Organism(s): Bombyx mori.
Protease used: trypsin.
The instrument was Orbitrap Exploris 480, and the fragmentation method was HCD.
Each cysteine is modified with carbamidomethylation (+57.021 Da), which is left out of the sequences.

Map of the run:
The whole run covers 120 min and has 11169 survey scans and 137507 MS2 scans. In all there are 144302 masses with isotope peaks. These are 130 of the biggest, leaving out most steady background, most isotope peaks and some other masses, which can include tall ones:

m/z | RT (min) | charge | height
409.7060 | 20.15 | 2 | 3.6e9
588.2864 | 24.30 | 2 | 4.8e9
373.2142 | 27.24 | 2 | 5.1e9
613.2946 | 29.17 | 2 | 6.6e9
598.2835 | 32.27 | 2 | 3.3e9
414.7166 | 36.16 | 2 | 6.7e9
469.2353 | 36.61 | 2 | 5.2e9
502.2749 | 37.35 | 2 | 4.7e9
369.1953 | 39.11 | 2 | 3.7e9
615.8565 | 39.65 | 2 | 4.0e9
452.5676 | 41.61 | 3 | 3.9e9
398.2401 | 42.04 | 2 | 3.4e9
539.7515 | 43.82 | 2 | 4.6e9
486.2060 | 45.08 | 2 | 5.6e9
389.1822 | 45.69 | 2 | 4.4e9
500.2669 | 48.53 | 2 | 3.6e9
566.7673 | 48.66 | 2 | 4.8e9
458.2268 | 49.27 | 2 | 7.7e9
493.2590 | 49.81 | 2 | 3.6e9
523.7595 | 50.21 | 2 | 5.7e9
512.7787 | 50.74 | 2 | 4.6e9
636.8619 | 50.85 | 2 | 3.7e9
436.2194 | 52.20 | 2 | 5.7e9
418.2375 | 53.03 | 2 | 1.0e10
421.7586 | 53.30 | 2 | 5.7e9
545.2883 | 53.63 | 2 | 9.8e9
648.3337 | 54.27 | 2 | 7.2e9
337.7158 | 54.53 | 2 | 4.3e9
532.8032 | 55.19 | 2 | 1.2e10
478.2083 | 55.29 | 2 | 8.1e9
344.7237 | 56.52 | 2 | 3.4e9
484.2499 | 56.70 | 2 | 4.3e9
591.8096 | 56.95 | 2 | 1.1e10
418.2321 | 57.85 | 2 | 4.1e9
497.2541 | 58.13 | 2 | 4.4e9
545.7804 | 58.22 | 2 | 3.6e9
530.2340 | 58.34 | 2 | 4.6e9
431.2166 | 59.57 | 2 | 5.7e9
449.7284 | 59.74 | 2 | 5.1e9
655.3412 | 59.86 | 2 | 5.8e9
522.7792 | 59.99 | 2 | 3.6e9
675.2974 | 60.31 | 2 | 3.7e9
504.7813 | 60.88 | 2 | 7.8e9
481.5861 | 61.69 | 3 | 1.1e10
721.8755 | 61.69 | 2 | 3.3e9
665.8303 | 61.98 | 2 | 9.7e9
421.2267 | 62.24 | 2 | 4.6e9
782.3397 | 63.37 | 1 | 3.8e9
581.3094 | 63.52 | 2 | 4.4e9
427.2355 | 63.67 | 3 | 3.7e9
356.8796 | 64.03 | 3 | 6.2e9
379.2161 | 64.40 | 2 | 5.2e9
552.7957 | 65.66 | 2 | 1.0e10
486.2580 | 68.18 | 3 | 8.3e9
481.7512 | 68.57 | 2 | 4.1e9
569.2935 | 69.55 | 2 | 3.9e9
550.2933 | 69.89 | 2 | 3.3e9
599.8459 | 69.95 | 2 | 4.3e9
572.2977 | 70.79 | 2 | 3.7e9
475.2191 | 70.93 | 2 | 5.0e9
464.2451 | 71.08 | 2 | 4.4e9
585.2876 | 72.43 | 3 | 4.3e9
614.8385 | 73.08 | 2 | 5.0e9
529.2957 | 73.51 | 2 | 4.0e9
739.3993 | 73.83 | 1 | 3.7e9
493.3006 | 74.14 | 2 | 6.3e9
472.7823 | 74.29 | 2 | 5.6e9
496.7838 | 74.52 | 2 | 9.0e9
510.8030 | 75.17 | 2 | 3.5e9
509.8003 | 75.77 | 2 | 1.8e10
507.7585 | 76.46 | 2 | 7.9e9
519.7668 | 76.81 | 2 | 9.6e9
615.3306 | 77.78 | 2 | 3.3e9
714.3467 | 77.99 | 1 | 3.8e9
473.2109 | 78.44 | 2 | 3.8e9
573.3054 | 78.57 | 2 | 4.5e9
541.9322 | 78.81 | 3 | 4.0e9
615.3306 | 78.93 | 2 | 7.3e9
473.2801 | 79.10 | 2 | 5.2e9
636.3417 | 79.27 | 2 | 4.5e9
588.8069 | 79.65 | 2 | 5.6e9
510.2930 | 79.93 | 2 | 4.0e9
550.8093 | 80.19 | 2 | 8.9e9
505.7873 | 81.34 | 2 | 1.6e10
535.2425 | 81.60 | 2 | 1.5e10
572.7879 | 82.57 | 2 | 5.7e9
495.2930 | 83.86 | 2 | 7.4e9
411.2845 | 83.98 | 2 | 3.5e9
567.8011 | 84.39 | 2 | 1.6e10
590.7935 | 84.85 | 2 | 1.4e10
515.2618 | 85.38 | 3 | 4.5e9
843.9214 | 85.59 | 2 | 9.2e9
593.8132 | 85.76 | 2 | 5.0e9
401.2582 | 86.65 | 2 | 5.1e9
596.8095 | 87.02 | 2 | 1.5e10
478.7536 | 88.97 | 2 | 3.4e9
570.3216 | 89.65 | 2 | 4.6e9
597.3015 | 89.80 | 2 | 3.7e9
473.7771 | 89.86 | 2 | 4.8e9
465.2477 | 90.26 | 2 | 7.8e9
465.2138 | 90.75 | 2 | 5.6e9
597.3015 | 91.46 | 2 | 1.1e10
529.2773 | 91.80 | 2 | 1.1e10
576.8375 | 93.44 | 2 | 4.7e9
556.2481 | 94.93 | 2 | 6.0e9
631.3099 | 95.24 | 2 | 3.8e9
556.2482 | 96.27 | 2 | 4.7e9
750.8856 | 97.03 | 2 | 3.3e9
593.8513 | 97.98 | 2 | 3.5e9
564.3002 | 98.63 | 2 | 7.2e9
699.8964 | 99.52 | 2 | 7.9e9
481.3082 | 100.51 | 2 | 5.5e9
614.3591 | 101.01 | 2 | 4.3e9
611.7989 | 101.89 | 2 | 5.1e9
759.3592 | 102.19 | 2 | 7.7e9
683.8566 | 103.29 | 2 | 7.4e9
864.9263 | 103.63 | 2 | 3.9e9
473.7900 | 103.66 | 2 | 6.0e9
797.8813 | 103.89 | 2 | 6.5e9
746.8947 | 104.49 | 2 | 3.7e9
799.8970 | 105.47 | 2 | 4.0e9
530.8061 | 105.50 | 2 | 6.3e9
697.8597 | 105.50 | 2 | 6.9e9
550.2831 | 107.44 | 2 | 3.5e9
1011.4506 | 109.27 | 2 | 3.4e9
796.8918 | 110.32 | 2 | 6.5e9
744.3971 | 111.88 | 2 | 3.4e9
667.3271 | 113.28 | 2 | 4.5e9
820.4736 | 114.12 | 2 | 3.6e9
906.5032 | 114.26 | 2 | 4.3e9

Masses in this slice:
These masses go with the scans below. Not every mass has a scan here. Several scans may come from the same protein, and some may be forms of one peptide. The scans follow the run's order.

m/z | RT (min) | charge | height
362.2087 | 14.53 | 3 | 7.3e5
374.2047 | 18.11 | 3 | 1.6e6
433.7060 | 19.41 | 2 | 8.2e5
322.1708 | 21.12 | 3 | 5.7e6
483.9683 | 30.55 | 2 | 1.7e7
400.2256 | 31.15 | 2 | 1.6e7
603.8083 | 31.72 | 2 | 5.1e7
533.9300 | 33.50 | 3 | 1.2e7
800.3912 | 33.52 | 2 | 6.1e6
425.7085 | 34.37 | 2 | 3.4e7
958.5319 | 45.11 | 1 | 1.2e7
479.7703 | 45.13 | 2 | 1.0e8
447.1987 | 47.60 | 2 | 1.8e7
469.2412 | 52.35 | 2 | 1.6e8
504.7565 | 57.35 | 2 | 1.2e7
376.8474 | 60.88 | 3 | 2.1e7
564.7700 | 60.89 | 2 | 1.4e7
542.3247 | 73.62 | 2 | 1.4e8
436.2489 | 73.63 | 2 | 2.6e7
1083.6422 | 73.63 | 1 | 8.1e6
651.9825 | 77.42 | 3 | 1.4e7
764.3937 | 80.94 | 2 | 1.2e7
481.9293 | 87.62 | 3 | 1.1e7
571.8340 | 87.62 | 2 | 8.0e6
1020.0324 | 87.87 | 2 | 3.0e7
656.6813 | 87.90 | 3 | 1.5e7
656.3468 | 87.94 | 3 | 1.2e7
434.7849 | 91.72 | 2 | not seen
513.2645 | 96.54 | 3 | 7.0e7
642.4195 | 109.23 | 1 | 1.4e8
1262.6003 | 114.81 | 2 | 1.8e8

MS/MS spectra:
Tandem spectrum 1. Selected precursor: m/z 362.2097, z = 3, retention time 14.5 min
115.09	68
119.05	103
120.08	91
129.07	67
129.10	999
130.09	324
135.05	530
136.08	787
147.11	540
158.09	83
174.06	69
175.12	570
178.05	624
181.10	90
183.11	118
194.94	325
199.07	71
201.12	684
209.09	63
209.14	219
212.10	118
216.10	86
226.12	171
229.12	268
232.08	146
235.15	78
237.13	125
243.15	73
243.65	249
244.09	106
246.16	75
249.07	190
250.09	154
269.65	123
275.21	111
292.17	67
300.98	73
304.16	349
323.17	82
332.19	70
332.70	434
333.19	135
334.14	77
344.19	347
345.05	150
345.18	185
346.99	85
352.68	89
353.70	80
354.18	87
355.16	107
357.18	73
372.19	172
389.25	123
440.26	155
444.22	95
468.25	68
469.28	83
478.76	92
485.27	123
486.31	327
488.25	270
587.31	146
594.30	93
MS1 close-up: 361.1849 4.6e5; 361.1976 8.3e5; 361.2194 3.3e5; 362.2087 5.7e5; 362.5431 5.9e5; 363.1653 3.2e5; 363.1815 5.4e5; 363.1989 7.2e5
Likeliest peptide: KNELNPNKK 0.99
Source protein: DUF4781 domain-containing protein (A0A8R2M218)
Fragment annotation: 129.10 = y1-H2O | 130.09 = y1-NH3 | 147.11 = y1 | 226.12 = b2-NH3 | 235.15 = y4-NH3++ | 243.15 = b2 | 243.65 = y4++ | 275.21 = y2 | 292.17 = y5-NH3++ | 344.19 = a3 | 354.18 = b3-H2O | 355.16 = b3-NH3 | 357.18 = int NEL | 372.19 = b3 | 389.25 = y3 | 468.25 = b4-NH3 | 469.28 = y4-NH3 | 478.76 = y8++ | 485.27 = b4 | 486.31 = y4

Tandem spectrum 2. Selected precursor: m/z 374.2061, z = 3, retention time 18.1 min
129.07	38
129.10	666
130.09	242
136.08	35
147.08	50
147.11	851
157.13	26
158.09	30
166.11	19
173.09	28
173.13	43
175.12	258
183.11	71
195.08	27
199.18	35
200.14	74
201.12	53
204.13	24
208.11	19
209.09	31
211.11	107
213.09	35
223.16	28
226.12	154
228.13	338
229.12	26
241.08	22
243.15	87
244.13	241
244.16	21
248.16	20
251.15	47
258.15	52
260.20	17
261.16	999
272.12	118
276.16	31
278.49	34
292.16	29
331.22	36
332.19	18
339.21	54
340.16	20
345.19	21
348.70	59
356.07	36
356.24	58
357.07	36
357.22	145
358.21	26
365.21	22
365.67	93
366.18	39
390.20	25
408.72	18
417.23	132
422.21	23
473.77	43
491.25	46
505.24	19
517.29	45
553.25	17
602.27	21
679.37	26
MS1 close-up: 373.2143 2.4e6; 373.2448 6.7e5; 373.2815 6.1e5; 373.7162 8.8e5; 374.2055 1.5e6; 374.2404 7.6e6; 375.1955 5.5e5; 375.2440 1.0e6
Likeliest peptide: SSLHLHDRR 0.90
Source protein: DUF4781 domain-containing protein (A0A8R2M218)
Fragment annotation: 147.08 = a2 | 158.09 = y1-NH3 | 166.11 = y2++ | 175.12 = y1 | 278.49 = y6+++ | 292.16 = y4++ | 331.22 = y2 | 345.19 = y8+++ | 348.70 = y5++ | 408.72 = y6-NH3++ | 417.23 = y6++ | 473.77 = y7++ | 517.29 = y8++ | 679.37 = y5-NH3

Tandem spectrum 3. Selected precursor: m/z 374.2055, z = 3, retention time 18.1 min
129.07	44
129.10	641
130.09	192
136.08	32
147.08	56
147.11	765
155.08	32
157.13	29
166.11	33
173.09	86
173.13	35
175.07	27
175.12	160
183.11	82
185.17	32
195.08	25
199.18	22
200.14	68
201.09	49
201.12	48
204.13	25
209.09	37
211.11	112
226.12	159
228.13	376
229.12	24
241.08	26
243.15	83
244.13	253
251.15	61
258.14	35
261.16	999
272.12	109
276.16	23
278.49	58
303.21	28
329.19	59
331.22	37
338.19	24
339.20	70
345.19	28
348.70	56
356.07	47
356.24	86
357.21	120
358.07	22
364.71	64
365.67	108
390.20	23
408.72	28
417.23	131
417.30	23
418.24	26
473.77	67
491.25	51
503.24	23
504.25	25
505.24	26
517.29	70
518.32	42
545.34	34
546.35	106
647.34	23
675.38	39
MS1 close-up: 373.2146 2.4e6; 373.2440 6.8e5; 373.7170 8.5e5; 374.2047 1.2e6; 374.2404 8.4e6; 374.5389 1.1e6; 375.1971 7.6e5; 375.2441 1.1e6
The same precursor as scan 2 and at about the same time. The peaks in common include scan 2's y2, y2++, y5++, y6++, y6+++, y7++, y8++ and y8+++.
Likeliest peptide: SSLHLHDRR 0.90
Source protein: DUF4781 domain-containing protein (A0A8R2M218)
Fragment annotation: 147.08 = a2 | 166.11 = y2++ | 175.07 = b2 | 175.12 = y1 | 278.49 = y6+++ | 331.22 = y2 | 338.19 = b6++ | 345.19 = y8+++ | 348.70 = y5++ | 408.72 = y6-NH3++ | 417.23 = y6++ | 473.77 = y7++ | 517.29 = y8++

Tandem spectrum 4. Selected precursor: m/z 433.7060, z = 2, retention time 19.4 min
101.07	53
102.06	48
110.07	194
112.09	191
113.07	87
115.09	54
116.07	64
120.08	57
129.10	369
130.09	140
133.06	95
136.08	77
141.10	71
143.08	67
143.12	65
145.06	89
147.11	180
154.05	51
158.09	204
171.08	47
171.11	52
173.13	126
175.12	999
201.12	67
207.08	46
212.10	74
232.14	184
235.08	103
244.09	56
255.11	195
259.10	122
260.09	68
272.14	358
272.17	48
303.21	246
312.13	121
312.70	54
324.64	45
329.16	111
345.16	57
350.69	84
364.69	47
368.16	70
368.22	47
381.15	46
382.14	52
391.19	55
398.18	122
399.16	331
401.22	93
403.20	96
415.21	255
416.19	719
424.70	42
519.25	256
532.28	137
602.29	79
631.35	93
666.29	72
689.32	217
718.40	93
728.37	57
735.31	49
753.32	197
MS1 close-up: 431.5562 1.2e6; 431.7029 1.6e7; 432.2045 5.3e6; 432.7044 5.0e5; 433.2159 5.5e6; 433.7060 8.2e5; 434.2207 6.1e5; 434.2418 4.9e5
Likeliest peptide: ISM[+15.9949]TADGR 0.98
Source protein: DUF4781 domain-containing protein (A0A8R2M218)
Fragment annotation: 112.09 = imm(R-NH3) | 158.09 = y1-NH3 | 173.13 = a2 | 175.12 = y1 | 201.12 = b2 | 232.14 = y2 | 244.09 = int ADG | 324.64 = y6-H2O++ | 329.16 = y3-H2O | 368.16 = y7-H2O++ | 424.70 = parent-H2O++ | 519.25 = y5 | 602.29 = y6-CH4SO | 666.29 = y6 | 689.32 = y7-CH4SO | 735.31 = y7-H2O | 753.32 = y7

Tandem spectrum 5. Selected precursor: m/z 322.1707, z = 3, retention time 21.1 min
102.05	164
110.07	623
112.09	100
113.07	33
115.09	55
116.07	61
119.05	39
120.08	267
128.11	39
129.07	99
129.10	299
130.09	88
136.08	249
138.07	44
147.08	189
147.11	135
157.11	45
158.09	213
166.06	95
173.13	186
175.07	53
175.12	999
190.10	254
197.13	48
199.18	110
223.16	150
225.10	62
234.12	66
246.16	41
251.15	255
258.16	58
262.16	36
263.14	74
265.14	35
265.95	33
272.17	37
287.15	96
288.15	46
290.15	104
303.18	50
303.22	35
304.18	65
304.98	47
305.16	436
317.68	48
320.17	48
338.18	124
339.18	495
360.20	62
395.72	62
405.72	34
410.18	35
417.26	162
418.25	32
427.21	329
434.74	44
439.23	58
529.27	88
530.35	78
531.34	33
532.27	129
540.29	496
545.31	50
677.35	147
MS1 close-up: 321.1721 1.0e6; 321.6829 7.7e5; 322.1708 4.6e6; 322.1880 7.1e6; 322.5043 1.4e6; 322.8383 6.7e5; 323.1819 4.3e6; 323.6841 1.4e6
Compared with scan 3, the neutral mass is about 156.10 Da lighter. The peaks in common include that scan's b2, b6++ and y1. Moved by the same mass, divided by the ion's charge: that scan's y6++ to 339.18 (y5++ here), y7++ to 395.72 (y6++ here), y8++ to 439.23 (y7++ here).
Likeliest peptide: SSLHLHDR 0.99
Source protein: DUF4781 domain-containing protein (A0A8R2M218)
Fragment annotation: 110.07 = imm(H) | 112.09 = imm(R-NH3) | 147.08 = a2 | 157.11 = y1-H2O | 158.09 = y1-NH3 | 175.07 = b2 | 175.12 = y1 | 223.16 = int LH-CO | 251.15 = int LH | 290.15 = y2 | 338.18 = b6++ | 339.18 = y5++ | 395.72 = y6++ | 410.18 = y3-NH3 | 427.21 = y3 | 439.23 = y7++ | 540.29 = y4 | 677.35 = y5

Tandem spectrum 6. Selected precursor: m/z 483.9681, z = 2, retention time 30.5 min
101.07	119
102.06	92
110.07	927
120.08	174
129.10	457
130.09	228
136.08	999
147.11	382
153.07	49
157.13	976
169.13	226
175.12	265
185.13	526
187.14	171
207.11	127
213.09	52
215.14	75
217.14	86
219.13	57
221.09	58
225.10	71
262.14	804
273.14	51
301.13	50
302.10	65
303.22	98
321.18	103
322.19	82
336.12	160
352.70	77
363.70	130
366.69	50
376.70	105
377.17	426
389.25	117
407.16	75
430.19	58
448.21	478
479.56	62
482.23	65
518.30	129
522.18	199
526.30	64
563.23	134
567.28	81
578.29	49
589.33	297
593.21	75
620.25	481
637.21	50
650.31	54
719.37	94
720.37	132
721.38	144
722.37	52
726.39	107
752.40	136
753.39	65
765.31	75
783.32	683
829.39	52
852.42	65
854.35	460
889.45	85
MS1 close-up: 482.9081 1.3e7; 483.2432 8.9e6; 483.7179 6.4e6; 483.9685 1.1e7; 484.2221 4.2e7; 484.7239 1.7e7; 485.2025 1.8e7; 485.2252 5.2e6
Likeliest peptide: no confident match

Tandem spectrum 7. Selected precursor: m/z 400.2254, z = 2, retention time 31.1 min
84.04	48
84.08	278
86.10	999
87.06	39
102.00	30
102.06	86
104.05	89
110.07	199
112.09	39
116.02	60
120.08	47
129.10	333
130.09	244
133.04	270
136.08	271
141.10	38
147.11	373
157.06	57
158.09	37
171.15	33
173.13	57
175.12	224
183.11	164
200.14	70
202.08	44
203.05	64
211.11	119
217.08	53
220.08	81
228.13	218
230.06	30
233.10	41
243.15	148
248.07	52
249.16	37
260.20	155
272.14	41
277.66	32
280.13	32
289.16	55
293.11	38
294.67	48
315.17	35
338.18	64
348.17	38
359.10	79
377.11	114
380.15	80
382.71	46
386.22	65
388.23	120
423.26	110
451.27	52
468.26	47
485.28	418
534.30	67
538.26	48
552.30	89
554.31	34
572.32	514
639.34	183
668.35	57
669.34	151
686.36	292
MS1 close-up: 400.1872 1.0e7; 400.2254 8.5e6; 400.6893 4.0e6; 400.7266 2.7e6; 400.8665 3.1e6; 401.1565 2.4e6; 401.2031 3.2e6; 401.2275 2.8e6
Likeliest peptide: LNSPVNR 0.99
Source protein: DUF4781 domain-containing protein (A0A8R2M218)
Fragment annotation: 86.10 = imm(L/I) | 87.06 = imm(N) | 112.09 = imm(R-NH3) | 158.09 = y1-NH3 | 175.12 = y1 | 200.14 = a2 | 202.08 = int NS | 211.11 = b2-NH3 | 228.13 = b2 | 243.15 = y4++ | 272.14 = y2-NH3 | 277.66 = y5-H2O++ | 289.16 = y2 | 315.17 = b3 | 388.23 = y3 | 468.26 = y4-NH3 | 485.28 = y4 | 554.31 = y5-H2O | 572.32 = y5 | 668.35 = y6-H2O | 669.34 = y6-NH3 | 686.36 = y6

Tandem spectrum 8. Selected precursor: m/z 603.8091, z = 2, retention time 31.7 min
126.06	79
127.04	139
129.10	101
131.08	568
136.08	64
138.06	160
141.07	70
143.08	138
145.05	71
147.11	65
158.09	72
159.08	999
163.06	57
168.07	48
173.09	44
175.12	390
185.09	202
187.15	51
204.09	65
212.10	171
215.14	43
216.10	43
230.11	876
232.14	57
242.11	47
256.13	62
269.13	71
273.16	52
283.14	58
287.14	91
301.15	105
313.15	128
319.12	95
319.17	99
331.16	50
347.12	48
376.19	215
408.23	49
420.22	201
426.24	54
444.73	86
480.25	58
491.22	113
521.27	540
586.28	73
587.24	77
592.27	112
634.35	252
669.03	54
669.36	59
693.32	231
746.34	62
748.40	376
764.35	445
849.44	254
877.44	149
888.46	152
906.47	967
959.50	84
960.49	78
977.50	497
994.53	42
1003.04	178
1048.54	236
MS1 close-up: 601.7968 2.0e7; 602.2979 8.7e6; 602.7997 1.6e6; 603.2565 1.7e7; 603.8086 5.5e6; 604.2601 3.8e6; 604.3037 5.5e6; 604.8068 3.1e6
Likeliest peptide: SAAAGTNLTTSGR 0.99
Source protein: DUF4781 domain-containing protein (A0A8R2M218)
Fragment annotation: 131.08 = a2 | 141.07 = b2-H2O | 143.08 = int AA | 158.09 = y1-NH3 | 159.08 = b2 | 175.12 = y1 | 187.15 = int LT-CO | 212.10 = b3-H2O | 215.14 = int LT | 216.10 = int TN | 230.11 = b3 | 232.14 = y2 | 273.16 = a4 | 283.14 = b4-H2O | 301.15 = b4 | 319.17 = y3 | 420.22 = y4 | 444.73 = y9-H2O++ | 480.25 = y10-H2O++ | 521.27 = y5 | 634.35 = y6 | 748.40 = y7 | 849.44 = y8 | 906.47 = y9 | 959.50 = y10-H2O | 977.50 = y10 | 1048.54 = y11
Likely co-fragmented peptide: GTATLATTDGSGR (2+, m/z 604.30): 331.16 = b4 | 376.19 = y4 | 491.22 = y5 | 592.27 = y6 | 693.32 = y7 | 764.35 = y8 | 877.44 = y9

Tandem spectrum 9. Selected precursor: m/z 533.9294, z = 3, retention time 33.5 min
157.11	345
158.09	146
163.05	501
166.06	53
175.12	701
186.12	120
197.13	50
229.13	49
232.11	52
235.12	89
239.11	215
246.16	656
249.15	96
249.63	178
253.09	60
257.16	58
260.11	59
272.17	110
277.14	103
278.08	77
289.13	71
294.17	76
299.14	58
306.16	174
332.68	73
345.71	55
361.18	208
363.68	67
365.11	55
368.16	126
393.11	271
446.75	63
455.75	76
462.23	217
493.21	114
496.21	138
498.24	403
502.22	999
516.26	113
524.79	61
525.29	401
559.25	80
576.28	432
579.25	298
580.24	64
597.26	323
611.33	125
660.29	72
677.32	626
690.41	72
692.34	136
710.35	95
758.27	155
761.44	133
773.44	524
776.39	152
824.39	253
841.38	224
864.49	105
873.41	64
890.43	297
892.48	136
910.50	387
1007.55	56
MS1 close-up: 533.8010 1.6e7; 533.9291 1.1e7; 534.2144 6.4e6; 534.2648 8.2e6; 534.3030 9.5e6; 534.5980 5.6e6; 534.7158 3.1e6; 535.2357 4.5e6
Likeliest peptide: THEQTINVTNSEAR 0.99
Source protein: a variant or close relative of DUF4781 domain-containing protein (A0A8R2M218)
Fragment annotation: 157.11 = y1-H2O | 158.09 = y1-NH3 | 175.12 = y1 | 229.13 = y2-NH3 | 239.11 = b2 | 246.16 = y2 | 299.14 = b5++ | 368.16 = b3 | 462.23 = y4 | 496.21 = b4 | 559.25 = y5-NH3 | 576.28 = y5 | 579.25 = b5-H2O | 580.24 = b5-NH3 | 597.26 = b5 | 660.29 = y6-NH3 | 677.32 = y6 | 692.34 = b6-H2O | 710.35 = b6 | 776.39 = y7 | 824.39 = b7 | 873.41 = y8-NH3 | 890.43 = y8
Likely co-fragmented peptide: RHPSVLAMR (2+, m/z 533.80): 294.17 = b2 | 690.41 = b6 | 761.44 = b7 | 773.44 = y7 | 892.48 = b8 | 910.50 = y8

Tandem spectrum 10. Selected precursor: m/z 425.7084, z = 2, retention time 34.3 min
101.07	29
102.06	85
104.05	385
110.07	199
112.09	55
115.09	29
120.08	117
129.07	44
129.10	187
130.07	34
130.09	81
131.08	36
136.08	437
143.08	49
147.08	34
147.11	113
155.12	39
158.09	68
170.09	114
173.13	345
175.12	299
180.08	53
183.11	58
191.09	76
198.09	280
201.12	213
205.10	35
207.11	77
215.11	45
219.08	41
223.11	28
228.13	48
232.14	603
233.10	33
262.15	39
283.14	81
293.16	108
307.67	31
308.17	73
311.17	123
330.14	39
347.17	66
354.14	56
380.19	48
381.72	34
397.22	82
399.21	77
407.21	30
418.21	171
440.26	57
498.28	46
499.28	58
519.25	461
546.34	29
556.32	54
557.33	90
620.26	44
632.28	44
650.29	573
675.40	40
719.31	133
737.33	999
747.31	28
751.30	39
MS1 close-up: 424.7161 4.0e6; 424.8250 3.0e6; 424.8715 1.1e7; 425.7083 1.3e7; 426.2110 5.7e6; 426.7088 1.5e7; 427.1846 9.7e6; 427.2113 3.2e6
Compared with scan 4, the neutral mass is about 16.00 Da lighter. Shared peaks include scan 4's b2, y1, y2 and y5. Moved by the same mass: scan 4's y6 to 650.29, y7 to 737.33.
Likeliest peptide: ISMTADGR 0.99
Source protein: DUF4781 domain-containing protein (A0A8R2M218)
Fragment annotation: 104.05 = imm(M) | 112.09 = imm(R-NH3) | 158.09 = y1-NH3 | 173.13 = a2 | 175.12 = y1 | 183.11 = b2-H2O | 191.09 = int SM-CO | 201.12 = b2 | 205.10 = int MT-CO | 215.11 = y2-NH3 | 219.08 = int SM | 232.14 = y2 | 233.10 = int MT | 330.14 = y3-NH3 | 347.17 = y3 | 418.21 = y4 | 519.25 = y5 | 632.28 = y6-H2O | 650.29 = y6 | 719.31 = y7-H2O | 737.33 = y7

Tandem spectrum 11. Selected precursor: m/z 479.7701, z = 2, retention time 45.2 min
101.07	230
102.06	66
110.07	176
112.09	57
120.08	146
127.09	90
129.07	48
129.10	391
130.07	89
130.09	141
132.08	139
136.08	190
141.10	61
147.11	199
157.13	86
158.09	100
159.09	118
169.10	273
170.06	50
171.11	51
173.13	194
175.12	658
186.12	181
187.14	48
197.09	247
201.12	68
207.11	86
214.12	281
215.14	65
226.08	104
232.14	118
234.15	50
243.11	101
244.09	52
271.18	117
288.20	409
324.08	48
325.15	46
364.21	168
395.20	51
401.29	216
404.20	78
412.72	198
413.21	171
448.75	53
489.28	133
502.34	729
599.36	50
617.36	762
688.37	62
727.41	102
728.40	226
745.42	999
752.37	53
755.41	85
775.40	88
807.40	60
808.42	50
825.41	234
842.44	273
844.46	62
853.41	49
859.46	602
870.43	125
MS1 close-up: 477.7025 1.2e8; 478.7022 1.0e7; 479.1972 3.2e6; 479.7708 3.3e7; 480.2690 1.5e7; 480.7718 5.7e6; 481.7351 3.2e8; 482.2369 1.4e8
Likeliest peptide: VNQDTILR 0.99
Source protein: DUF4781 domain-containing protein (A0A8R2M218)
Fragment annotation: 101.07 = imm(Q) | 112.09 = imm(R-NH3) | 158.09 = y1-NH3 | 175.12 = y1 | 186.12 = a2 | 187.14 = int TI-CO | 197.09 = b2-NH3 | 214.12 = b2 | 215.14 = int TI | 243.11 = int NQ | 244.09 = int QD | 271.18 = y2-NH3 | 288.20 = y2 | 325.15 = b3-NH3 | 364.21 = y6-H2O++ | 401.29 = y3 | 502.34 = y4 | 599.36 = y5-H2O | 617.36 = y5 | 727.41 = y6-H2O | 728.40 = y6-NH3 | 745.42 = y6 | 842.44 = y7-NH3 | 859.46 = y7

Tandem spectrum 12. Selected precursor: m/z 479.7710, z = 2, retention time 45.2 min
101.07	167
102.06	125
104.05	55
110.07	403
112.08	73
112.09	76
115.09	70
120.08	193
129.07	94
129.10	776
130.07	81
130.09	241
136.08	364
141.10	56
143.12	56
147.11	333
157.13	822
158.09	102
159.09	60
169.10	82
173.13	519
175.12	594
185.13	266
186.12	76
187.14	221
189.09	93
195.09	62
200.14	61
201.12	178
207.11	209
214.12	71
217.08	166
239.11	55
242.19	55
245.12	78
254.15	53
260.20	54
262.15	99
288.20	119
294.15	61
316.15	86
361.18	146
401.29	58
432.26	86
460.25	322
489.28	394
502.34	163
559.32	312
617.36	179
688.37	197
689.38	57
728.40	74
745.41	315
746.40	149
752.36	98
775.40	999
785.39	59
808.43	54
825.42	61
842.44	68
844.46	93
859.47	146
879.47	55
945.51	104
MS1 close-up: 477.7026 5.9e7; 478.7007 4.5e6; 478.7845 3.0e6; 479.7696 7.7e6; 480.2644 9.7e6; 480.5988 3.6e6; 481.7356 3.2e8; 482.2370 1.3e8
The same precursor as scan 11 and at about the same time. Shared peaks include that scan's b2, y1, y2, y3, y4, y5 and y7.
Likeliest peptide: VNQDTILR 0.99
Source protein: DUF4781 domain-containing protein (A0A8R2M218)
Fragment annotation: 101.07 = imm(Q) | 112.09 = imm(R-NH3) | 158.09 = y1-NH3 | 175.12 = y1 | 186.12 = a2 | 214.12 = b2 | 288.20 = y2 | 401.29 = y3 | 502.34 = y4 | 617.36 = y5 | 728.40 = y6-NH3 | 842.44 = y7-NH3 | 859.47 = y7

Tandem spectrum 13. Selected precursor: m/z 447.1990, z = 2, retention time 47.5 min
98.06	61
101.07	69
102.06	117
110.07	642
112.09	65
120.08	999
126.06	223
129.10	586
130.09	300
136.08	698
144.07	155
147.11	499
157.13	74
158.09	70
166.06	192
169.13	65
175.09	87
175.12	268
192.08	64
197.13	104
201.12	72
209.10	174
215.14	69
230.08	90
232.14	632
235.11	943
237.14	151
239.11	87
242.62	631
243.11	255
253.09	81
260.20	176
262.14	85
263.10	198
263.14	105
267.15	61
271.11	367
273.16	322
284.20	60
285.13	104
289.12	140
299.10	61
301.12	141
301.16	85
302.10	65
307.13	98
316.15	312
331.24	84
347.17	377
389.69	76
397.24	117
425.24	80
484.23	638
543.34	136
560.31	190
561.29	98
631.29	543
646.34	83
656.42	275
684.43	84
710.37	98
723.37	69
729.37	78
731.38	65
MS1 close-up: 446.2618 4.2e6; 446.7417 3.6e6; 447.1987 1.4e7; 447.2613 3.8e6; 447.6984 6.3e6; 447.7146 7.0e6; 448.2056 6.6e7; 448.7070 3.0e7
Likeliest peptide: DFFHDGR 0.95
Source protein: DUF4781 domain-containing protein (A0A8R2M218)
Fragment annotation: 110.07 = imm(H) | 112.09 = imm(R-NH3) | 120.08 = imm(F) | 158.09 = y1-NH3 | 175.12 = y1 | 232.14 = y2 | 235.11 = a2 | 242.62 = y4++ | 253.09 = int HD | 263.10 = b2 | 285.13 = int FH | 316.15 = y5++ | 347.17 = y3 | 389.69 = y6++ | 484.23 = y4 | 631.29 = y5

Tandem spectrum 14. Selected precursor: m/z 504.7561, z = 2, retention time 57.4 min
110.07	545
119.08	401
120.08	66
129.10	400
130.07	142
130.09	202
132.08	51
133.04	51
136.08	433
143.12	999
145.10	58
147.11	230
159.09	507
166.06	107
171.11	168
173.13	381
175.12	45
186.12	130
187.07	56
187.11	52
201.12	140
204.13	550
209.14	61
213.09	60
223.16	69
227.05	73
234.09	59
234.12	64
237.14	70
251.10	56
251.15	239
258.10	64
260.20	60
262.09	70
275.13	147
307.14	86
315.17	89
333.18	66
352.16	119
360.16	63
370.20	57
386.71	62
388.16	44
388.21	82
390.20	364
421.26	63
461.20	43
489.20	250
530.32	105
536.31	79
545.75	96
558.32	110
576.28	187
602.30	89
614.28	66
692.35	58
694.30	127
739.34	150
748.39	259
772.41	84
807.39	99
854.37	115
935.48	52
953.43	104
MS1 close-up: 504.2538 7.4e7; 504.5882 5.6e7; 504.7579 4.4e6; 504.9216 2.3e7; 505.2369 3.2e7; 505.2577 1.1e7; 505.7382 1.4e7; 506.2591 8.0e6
Likeliest peptide: SLICNLCK picked at isotope +1 0.60; alternatively something else 0.40
Source protein: DUF4781 domain-containing protein (A0A8R2M218), if the peptide is right
Fragment annotation: 129.10 = y1-H2O | 130.09 = y1-NH3 | 133.04 = imm(C(cam)) | 147.11 = y1 | 173.13 = a2 | 201.12 = b2 | 307.14 = y2 | 694.30 = y5 | 807.39 = y6

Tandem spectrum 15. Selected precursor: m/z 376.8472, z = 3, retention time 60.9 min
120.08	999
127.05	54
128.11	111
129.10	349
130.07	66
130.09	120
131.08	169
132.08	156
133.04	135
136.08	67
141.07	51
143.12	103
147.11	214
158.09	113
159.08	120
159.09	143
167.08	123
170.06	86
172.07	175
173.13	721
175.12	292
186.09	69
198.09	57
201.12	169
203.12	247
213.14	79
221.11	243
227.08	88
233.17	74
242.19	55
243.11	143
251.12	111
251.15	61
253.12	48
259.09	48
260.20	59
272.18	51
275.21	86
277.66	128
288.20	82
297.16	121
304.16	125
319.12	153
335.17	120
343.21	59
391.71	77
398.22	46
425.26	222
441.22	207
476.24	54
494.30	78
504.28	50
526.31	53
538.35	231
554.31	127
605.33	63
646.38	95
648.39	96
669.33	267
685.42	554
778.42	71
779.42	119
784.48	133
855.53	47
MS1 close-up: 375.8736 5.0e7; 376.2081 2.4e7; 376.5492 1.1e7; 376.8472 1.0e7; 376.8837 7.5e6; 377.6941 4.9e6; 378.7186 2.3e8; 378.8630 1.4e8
Likeliest peptide: CWIDLHER 0.99
Source protein: DUF4781 domain-containing protein (A0A8R2M218)
Fragment annotation: 133.04 = a1 | 158.09 = y1-NH3 | 159.09 = imm(W) | 175.12 = y1 | 221.11 = y3++ | 277.66 = y4++ | 304.16 = y2 | 319.12 = a2 | 335.17 = y5++ | 391.71 = y6++ | 441.22 = y3 | 476.24 = y7-NH3++ | 554.31 = y4 | 669.33 = y5
Likely co-fragmented peptide: TGNAVFLHIR (3+, m/z 376.55): 159.08 = b2 | 288.20 = y2 | 425.26 = y3 | 538.35 = y4 | 685.42 = y5 | 784.48 = y6 | 855.53 = y7

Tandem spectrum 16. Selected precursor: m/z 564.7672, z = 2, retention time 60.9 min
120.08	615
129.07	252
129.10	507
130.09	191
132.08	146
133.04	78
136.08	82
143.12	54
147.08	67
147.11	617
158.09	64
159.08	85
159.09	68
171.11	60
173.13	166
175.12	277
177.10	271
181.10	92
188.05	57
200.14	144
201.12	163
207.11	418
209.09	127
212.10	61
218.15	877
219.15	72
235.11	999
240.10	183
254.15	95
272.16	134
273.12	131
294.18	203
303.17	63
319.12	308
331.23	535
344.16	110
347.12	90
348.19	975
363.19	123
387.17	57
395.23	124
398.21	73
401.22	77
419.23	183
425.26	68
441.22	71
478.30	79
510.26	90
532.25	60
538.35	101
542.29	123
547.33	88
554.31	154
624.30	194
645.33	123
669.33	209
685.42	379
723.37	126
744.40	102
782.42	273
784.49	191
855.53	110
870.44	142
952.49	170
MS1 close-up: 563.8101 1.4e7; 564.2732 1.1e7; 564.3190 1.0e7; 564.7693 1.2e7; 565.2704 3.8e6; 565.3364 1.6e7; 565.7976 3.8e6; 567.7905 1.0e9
Same neutral mass as scan 15, at another charge and at about the same time. The peaks in common include scan 15's y1, y3, y4 and y5.
Likeliest peptide: CWIDLHER 0.90
Source protein: DUF4781 domain-containing protein (A0A8R2M218)
Fragment annotation: 133.04 = a1 | 158.09 = y1-NH3 | 159.09 = imm(W) | 175.12 = y1 | 319.12 = a2 | 347.12 = b2 | 441.22 = y3 | 554.31 = y4 | 669.33 = y5 | 782.42 = y6

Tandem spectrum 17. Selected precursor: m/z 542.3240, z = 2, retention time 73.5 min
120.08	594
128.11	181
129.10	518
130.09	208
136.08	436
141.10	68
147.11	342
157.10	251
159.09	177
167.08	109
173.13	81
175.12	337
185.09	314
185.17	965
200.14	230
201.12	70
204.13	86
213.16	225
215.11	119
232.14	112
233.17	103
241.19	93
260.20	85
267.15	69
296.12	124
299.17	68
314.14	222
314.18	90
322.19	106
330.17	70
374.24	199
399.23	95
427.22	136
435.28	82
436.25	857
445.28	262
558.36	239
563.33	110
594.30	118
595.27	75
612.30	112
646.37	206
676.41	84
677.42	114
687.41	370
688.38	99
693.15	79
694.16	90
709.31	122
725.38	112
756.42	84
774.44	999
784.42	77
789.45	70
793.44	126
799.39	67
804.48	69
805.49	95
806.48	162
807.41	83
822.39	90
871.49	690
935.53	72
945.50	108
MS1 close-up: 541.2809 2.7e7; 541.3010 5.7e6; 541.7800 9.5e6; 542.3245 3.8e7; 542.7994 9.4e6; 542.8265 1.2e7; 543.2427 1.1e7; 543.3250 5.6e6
Likeliest peptide: LVPSEIANLK 0.99
Source protein: DUF4781 domain-containing protein (A0A8R2M218)
Fragment annotation: 129.10 = y1-H2O | 130.09 = y1-NH3 | 147.11 = y1 | 157.10 = int PS-CO | 167.08 = int PS-H2O | 185.09 = int PS | 185.17 = a2 | 213.16 = b2 | 260.20 = y2 | 296.12 = int PSE-H2O | 299.17 = int IAN | 314.14 = int PSE | 330.17 = int SEI | 374.24 = y3 | 427.22 = int PSEI | 436.25 = y8++ | 445.28 = y4 | 558.36 = y5 | 612.30 = int PSEIAN | 687.41 = y6 | 756.42 = y7-H2O | 774.44 = y7 | 871.49 = y8

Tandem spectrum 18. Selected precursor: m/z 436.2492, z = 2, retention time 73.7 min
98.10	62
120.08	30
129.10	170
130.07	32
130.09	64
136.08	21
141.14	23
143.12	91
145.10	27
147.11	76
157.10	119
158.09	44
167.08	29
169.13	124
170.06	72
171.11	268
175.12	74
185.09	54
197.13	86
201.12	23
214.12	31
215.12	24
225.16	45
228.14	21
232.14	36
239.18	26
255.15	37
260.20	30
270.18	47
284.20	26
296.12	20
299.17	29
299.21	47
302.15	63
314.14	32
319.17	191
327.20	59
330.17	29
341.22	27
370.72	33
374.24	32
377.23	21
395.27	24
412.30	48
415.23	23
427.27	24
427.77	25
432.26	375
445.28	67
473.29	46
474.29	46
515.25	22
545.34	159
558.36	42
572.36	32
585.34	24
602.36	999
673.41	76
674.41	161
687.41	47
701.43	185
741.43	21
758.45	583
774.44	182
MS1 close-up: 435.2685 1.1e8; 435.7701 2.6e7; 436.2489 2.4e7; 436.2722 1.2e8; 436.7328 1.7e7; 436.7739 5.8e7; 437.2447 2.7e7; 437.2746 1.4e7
Against scan 17, this peptide measures about 212.15 Da lighter. The two peak together, so the shorter may have broken off the longer in the ion source. Shared peaks include that scan's y1, y2, y3, y4, y5, y6 and y7.
Likeliest peptide: PSEIANLK 0.90
Source protein: DUF4781 domain-containing protein (A0A8R2M218)
Fragment annotation: 129.10 = y1-H2O | 130.09 = y1-NH3 | 147.11 = y1 | 157.10 = a2 | 167.08 = b2-H2O | 185.09 = b2 | 260.20 = y2 | 296.12 = b3-H2O | 314.14 = b3 | 374.24 = y3 | 427.27 = y4-H2O | 445.28 = y4 | 558.36 = y5 | 687.41 = y6 | 774.44 = y7

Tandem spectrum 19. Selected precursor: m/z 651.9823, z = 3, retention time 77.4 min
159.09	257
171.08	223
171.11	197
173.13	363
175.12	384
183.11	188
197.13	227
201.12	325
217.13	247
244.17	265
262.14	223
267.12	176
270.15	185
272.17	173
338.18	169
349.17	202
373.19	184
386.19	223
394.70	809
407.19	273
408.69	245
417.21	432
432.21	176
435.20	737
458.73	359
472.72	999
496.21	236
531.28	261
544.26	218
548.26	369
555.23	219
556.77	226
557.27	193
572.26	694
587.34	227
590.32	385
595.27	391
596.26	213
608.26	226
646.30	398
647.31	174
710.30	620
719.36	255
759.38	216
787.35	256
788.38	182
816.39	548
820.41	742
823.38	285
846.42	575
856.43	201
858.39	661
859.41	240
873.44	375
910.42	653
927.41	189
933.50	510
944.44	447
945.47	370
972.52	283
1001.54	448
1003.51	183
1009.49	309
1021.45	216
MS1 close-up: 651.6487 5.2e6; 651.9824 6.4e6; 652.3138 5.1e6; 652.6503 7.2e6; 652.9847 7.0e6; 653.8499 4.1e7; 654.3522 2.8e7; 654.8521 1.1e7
Likeliest peptide: VYHSWNAYLTENTLDK 0.90
Source protein: DUF4781 domain-containing protein (A0A8R2M218)
Fragment annotation: 159.09 = imm(W) | 262.14 = y2 | 590.32 = y5 | 646.30 = parent-NH3+++ | 719.36 = y6 | 787.35 = b6 | 820.41 = y7 | 858.39 = b7 | 933.50 = y8 | 1021.45 = b8

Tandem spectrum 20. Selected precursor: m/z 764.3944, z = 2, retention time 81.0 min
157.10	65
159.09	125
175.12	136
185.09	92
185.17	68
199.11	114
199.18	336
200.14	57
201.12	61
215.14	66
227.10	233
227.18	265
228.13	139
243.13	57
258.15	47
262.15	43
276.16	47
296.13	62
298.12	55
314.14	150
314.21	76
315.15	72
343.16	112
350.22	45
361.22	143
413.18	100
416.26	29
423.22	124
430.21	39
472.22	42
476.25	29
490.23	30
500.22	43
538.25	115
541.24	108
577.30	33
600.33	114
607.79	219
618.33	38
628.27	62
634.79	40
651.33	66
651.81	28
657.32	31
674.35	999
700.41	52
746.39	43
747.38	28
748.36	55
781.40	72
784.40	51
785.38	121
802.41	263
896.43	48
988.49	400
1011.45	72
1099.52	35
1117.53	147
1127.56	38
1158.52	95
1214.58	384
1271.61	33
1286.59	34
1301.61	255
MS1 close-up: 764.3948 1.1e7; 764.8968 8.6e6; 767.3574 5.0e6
Likeliest peptide: LLSPEWQPTDVSR 0.99
Source protein: Dynactin subunit 4 (A0A8R1WQM1)
Fragment annotation: 157.10 = int SP-CO | 159.09 = imm(W) | 175.12 = y1 | 185.09 = int SP | 199.11 = int PT | 199.18 = a2 | 201.12 = int LS | 227.10 = int PE | 227.18 = b2 | 262.15 = y2 | 296.13 = int SPE-H2O | 314.14 = int SPE | 314.21 = b3 | 315.15 = int WQ | 361.22 = y3 | 413.18 = int PEW | 476.25 = y4 | 500.22 = int SPEW | 541.24 = int PEWQ | 577.30 = y5 | 607.79 = y10++ | 657.32 = y6-NH3 | 674.35 = y6 | 784.40 = y7-H2O | 785.38 = y7-NH3 | 802.41 = y7 | 988.49 = y8 | 1099.52 = y9-H2O | 1117.53 = y9 | 1214.58 = y10 | 1301.61 = y11

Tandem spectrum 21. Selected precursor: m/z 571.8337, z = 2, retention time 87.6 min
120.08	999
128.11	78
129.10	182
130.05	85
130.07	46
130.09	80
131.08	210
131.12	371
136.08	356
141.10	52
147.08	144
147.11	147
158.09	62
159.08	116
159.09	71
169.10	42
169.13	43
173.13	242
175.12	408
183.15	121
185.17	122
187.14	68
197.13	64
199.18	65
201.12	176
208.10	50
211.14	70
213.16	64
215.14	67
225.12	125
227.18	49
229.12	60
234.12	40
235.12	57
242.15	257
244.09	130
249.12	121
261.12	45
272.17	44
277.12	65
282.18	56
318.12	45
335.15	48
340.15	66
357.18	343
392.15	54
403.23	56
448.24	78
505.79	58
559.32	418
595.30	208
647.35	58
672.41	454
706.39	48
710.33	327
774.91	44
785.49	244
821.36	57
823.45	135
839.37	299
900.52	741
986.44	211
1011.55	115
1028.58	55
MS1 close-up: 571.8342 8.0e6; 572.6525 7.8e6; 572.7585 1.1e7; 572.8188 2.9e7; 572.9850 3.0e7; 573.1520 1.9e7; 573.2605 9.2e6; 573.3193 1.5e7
Likeliest peptide: LQDILGVVER picked at isotope +1 0.99
Source protein: RING finger protein nhl-1 (A0A8R2QVL2)
Fragment annotation: 158.09 = y1-NH3 | 175.12 = y1 | 225.12 = b2-NH3 | 242.15 = b2 | 340.15 = b3-NH3 | 357.18 = b3 | 403.23 = y3 | 505.79 = y9-H2O++ | 559.32 = y5 | 672.41 = y6 | 785.49 = y7 | 900.52 = y8 | 1011.55 = y9-NH3 | 1028.58 = y9

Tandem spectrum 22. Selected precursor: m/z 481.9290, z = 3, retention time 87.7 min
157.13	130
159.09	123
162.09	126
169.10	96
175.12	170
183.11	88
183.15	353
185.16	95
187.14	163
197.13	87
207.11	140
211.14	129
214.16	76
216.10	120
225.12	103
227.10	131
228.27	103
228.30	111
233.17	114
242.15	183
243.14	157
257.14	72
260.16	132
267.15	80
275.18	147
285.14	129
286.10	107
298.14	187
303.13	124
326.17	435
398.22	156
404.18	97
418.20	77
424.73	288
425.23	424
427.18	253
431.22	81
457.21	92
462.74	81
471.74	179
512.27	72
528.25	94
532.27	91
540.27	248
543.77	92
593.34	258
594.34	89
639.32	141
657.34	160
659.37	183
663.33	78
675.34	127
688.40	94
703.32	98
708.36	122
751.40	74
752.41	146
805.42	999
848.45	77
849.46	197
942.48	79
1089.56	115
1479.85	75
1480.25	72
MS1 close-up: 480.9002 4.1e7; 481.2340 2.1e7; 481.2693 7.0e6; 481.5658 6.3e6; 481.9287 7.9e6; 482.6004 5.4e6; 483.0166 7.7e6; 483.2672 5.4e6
Likeliest peptide: IQIFHPDGTFLR 0.99
Source protein: RING finger protein nhl-1 (A0A8R2QVL2)
Fragment annotation: 175.12 = y1 | 214.16 = a2 | 225.12 = b2-NH3 | 242.15 = b2 | 398.22 = int IFH | 462.74 = y8-H2O++ | 471.74 = y8++ | 593.34 = y5 | 657.34 = y11-NH3++ | 708.36 = y6 | 805.42 = y7 | 942.48 = y8 | 1089.56 = y9

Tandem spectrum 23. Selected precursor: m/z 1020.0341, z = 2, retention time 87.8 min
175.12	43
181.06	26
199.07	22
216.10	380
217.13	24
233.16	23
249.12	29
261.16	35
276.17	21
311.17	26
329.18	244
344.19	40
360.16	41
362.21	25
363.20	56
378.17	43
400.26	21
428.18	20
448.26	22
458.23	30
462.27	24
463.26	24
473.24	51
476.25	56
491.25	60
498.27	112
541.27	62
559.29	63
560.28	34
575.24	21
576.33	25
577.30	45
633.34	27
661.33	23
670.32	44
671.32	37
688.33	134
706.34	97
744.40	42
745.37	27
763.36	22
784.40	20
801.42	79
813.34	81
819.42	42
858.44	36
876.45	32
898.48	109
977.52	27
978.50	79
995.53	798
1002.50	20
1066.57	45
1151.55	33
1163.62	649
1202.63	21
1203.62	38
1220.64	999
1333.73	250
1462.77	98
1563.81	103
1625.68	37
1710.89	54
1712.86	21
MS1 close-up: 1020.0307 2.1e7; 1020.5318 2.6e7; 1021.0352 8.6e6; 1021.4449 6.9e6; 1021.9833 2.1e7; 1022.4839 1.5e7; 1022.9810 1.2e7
Likeliest peptide: SQIFTEIGPAPPGPANVSTR 0.99
Source protein: DUF4781 domain-containing protein (A0A8R2M218)
Fragment annotation: 175.12 = y1 | 199.07 = b2-NH3 | 216.10 = b2 | 233.16 = int IF-CO | 249.12 = int FT | 261.16 = int IF | 276.17 = y2 | 311.17 = b3-H2O | 329.18 = b3 | 360.16 = int FTE-H2O | 362.21 = int IFT | 363.20 = y3 | 378.17 = int FTE | 448.26 = a4 | 462.27 = y4 | 476.25 = b4 | 491.25 = int IFTE | 498.27 = y10++ | 559.29 = b5-H2O | 560.28 = b5-NH3 | 577.30 = b5 | 688.33 = b6-H2O | 706.34 = b6 | 744.40 = y7 | 784.40 = y8-NH3 | 801.42 = y8 | 819.42 = b7 | 858.44 = b8-H2O | 876.45 = b8 | 898.48 = y9 | 977.52 = y10-H2O | 978.50 = y10-NH3 | 995.53 = y10 | 1066.57 = y11 | 1163.62 = y12 | 1202.63 = y13-H2O | 1203.62 = y13-NH3 | 1220.64 = y13 | 1333.73 = y14 | 1462.77 = y15 | 1563.81 = y16 | 1710.89 = y17

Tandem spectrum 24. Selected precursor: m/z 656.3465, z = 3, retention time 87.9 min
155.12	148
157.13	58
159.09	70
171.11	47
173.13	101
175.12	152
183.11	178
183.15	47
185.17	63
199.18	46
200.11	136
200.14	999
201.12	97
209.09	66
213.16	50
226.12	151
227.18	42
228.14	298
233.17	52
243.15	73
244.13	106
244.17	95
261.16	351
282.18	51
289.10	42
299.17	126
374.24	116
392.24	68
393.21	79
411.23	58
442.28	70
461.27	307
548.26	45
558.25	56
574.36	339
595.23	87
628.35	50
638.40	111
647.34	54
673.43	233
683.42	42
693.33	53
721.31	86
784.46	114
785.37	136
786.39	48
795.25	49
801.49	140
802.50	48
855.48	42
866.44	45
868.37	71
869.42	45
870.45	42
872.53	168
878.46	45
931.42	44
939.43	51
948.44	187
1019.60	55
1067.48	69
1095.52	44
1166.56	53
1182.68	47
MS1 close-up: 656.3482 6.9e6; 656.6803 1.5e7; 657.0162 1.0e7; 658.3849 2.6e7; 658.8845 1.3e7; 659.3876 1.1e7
Likeliest peptide: NIANKDEYFAQVLSINK 0.99
Source protein: DUF4781 domain-containing protein (A0A8R2M218)
Fragment annotation: 173.13 = int LS-CO | 183.11 = int LS-H2O | 185.17 = int VL-CO | 200.11 = int AQ | 200.14 = a2 | 201.12 = int LS | 213.16 = int VL | 228.14 = b2 | 243.15 = y2-H2O | 244.13 = y2-NH3 | 261.16 = y2 | 299.17 = b3 | 374.24 = y3 | 392.24 = y7-H2O++ | 461.27 = y4 | 548.26 = b9++ | 574.36 = y5 | 673.43 = y6 | 784.46 = y7-NH3 | 785.37 = b7 | 801.49 = y7 | 855.48 = y8-NH3 | 870.45 = y15++ | 872.53 = y8 | 931.42 = b8-NH3 | 948.44 = b8 | 1019.60 = y9 | 1095.52 = b9 | 1166.56 = b10

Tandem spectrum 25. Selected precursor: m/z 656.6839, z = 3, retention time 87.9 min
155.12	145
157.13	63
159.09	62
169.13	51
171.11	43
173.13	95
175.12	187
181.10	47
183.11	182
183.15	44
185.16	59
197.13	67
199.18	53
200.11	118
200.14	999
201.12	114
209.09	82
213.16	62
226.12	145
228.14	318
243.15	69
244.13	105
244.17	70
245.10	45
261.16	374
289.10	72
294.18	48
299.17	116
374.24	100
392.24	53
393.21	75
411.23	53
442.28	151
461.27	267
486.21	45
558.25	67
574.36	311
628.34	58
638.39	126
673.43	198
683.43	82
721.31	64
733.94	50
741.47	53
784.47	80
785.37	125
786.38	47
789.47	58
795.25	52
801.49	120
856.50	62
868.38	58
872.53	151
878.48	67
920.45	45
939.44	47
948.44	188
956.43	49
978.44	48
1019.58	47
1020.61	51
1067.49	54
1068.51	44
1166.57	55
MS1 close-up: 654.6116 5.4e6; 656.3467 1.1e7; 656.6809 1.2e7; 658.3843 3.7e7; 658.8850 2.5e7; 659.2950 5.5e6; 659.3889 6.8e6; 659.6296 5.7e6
Likeliest peptide: NIANKDEYFAQVLSINK picked at isotope +1 0.99
Source protein: DUF4781 domain-containing protein (A0A8R2M218)
Fragment annotation: 173.13 = int LS-CO | 183.11 = int LS-H2O | 185.16 = int VL-CO | 200.11 = int AQ | 200.14 = a2 | 201.12 = int LS | 213.16 = int VL | 228.14 = b2 | 243.15 = y2-H2O | 244.13 = y2-NH3 | 261.16 = y2 | 299.17 = b3 | 374.24 = y3 | 392.24 = y7-H2O++ | 461.27 = y4 | 574.36 = y5 | 673.43 = y6 | 801.49 = y7 | 872.53 = y8 | 920.45 = a8 | 948.44 = b8

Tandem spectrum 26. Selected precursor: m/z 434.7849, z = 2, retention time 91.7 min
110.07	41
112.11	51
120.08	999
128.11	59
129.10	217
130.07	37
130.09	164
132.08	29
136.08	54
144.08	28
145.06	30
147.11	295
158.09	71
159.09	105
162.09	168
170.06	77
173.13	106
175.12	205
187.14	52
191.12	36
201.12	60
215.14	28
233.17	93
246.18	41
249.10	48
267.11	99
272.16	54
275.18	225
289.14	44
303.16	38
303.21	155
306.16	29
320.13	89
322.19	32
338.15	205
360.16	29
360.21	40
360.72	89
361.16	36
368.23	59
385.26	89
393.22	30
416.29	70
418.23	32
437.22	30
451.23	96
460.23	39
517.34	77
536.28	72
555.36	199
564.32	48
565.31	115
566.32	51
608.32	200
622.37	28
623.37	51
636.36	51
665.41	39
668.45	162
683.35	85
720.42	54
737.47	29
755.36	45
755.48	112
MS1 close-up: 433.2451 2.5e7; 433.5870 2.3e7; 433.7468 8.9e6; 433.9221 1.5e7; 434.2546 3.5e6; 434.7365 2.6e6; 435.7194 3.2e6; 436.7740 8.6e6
Likeliest peptide: LSLGLPLR 0.99
Source protein: RING finger protein nhl-1 (A0A8R2QVL2)
Fragment annotation: 158.09 = y1-NH3 | 173.13 = a2 | 175.12 = y1 | 201.12 = b2 | 368.23 = y3-NH3 | 385.26 = y3 | 555.36 = y5 | 668.45 = y6 | 737.47 = y7-H2O | 755.48 = y7
Likely co-fragmented peptide: EHALLAFTLGVK (3+, m/z 433.59): 147.11 = y1 | 246.18 = y2 | 267.11 = b2 | 303.21 = y3 | 338.15 = b3 | 416.29 = y4 | 451.23 = b4 | 517.34 = y5 | 564.32 = b5

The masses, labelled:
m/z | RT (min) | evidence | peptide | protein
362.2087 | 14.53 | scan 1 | KNELNPNKK | DUF4781 domain-containing protein (A0A8R2M218)
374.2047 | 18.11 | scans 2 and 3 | SSLHLHDRR | DUF4781 domain-containing protein (A0A8R2M218)
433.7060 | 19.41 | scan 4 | ISM[+15.9949]TADGR | DUF4781 domain-containing protein (A0A8R2M218)
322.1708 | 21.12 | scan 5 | SSLHLHDR | DUF4781 domain-containing protein (A0A8R2M218)
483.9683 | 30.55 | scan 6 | unassigned | -
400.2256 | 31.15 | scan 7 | LNSPVNR | DUF4781 domain-containing protein (A0A8R2M218)
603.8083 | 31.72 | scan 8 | SAAAGTNLTTSGR | DUF4781 domain-containing protein (A0A8R2M218)
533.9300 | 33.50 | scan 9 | THEQTINVTNSEAR | a variant or close relative of DUF4781 domain-containing protein (A0A8R2M218)
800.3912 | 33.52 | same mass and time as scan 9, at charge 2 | THEQTINVTNSEAR | a variant or close relative of DUF4781 domain-containing protein (A0A8R2M218)
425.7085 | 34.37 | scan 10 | ISMTADGR | DUF4781 domain-containing protein (A0A8R2M218)
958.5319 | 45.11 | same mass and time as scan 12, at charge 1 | VNQDTILR | DUF4781 domain-containing protein (A0A8R2M218)
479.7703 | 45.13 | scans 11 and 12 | VNQDTILR | DUF4781 domain-containing protein (A0A8R2M218)
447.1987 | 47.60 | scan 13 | DFFHDGR | DUF4781 domain-containing protein (A0A8R2M218)
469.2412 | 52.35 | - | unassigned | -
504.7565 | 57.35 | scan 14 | SLICNLCK picked at isotope +1 (uncertain) | DUF4781 domain-containing protein (A0A8R2M218), if the peptide is right
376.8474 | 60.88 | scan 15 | CWIDLHER | DUF4781 domain-containing protein (A0A8R2M218)
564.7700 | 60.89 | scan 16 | CWIDLHER | DUF4781 domain-containing protein (A0A8R2M218)
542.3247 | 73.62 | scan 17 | LVPSEIANLK | DUF4781 domain-containing protein (A0A8R2M218)
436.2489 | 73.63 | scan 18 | PSEIANLK | DUF4781 domain-containing protein (A0A8R2M218)
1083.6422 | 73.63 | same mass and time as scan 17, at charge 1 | LVPSEIANLK | DUF4781 domain-containing protein (A0A8R2M218)
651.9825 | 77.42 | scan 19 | VYHSWNAYLTENTLDK | DUF4781 domain-containing protein (A0A8R2M218)
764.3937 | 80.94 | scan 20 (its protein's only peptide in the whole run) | LLSPEWQPTDVSR | Dynactin subunit 4 (A0A8R1WQM1) (rests on one peptide)
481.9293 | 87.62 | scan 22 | IQIFHPDGTFLR | RING finger protein nhl-1 (A0A8R2QVL2)
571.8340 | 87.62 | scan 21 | LQDILGVVER picked at isotope +1 | RING finger protein nhl-1 (A0A8R2QVL2)
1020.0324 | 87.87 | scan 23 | SQIFTEIGPAPPGPANVSTR | DUF4781 domain-containing protein (A0A8R2M218)
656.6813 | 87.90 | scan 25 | NIANKDEYFAQVLSINK picked at isotope +1 | DUF4781 domain-containing protein (A0A8R2M218)
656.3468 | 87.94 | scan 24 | NIANKDEYFAQVLSINK | DUF4781 domain-containing protein (A0A8R2M218)
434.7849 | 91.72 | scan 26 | LSLGLPLR | RING finger protein nhl-1 (A0A8R2QVL2)
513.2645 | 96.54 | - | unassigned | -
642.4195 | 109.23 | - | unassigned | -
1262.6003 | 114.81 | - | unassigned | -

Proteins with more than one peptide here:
- Scans 1, 2, 3, 4, 5, 7, 8, 9, 10, 11, 12, 13, 15, 16, 17, 18, 19, 23, 24 and 25: 15 peptides of DUF4781 domain-containing protein (A0A8R2M218) or of its close relatives. Scan 14 may belong here too.
- Scans 21, 22 and 26: 3 peptides of RING finger protein nhl-1 (A0A8R2QVL2). These scans cover residues 146-155, 894-901 and 1176-1187 of its 1226 residues.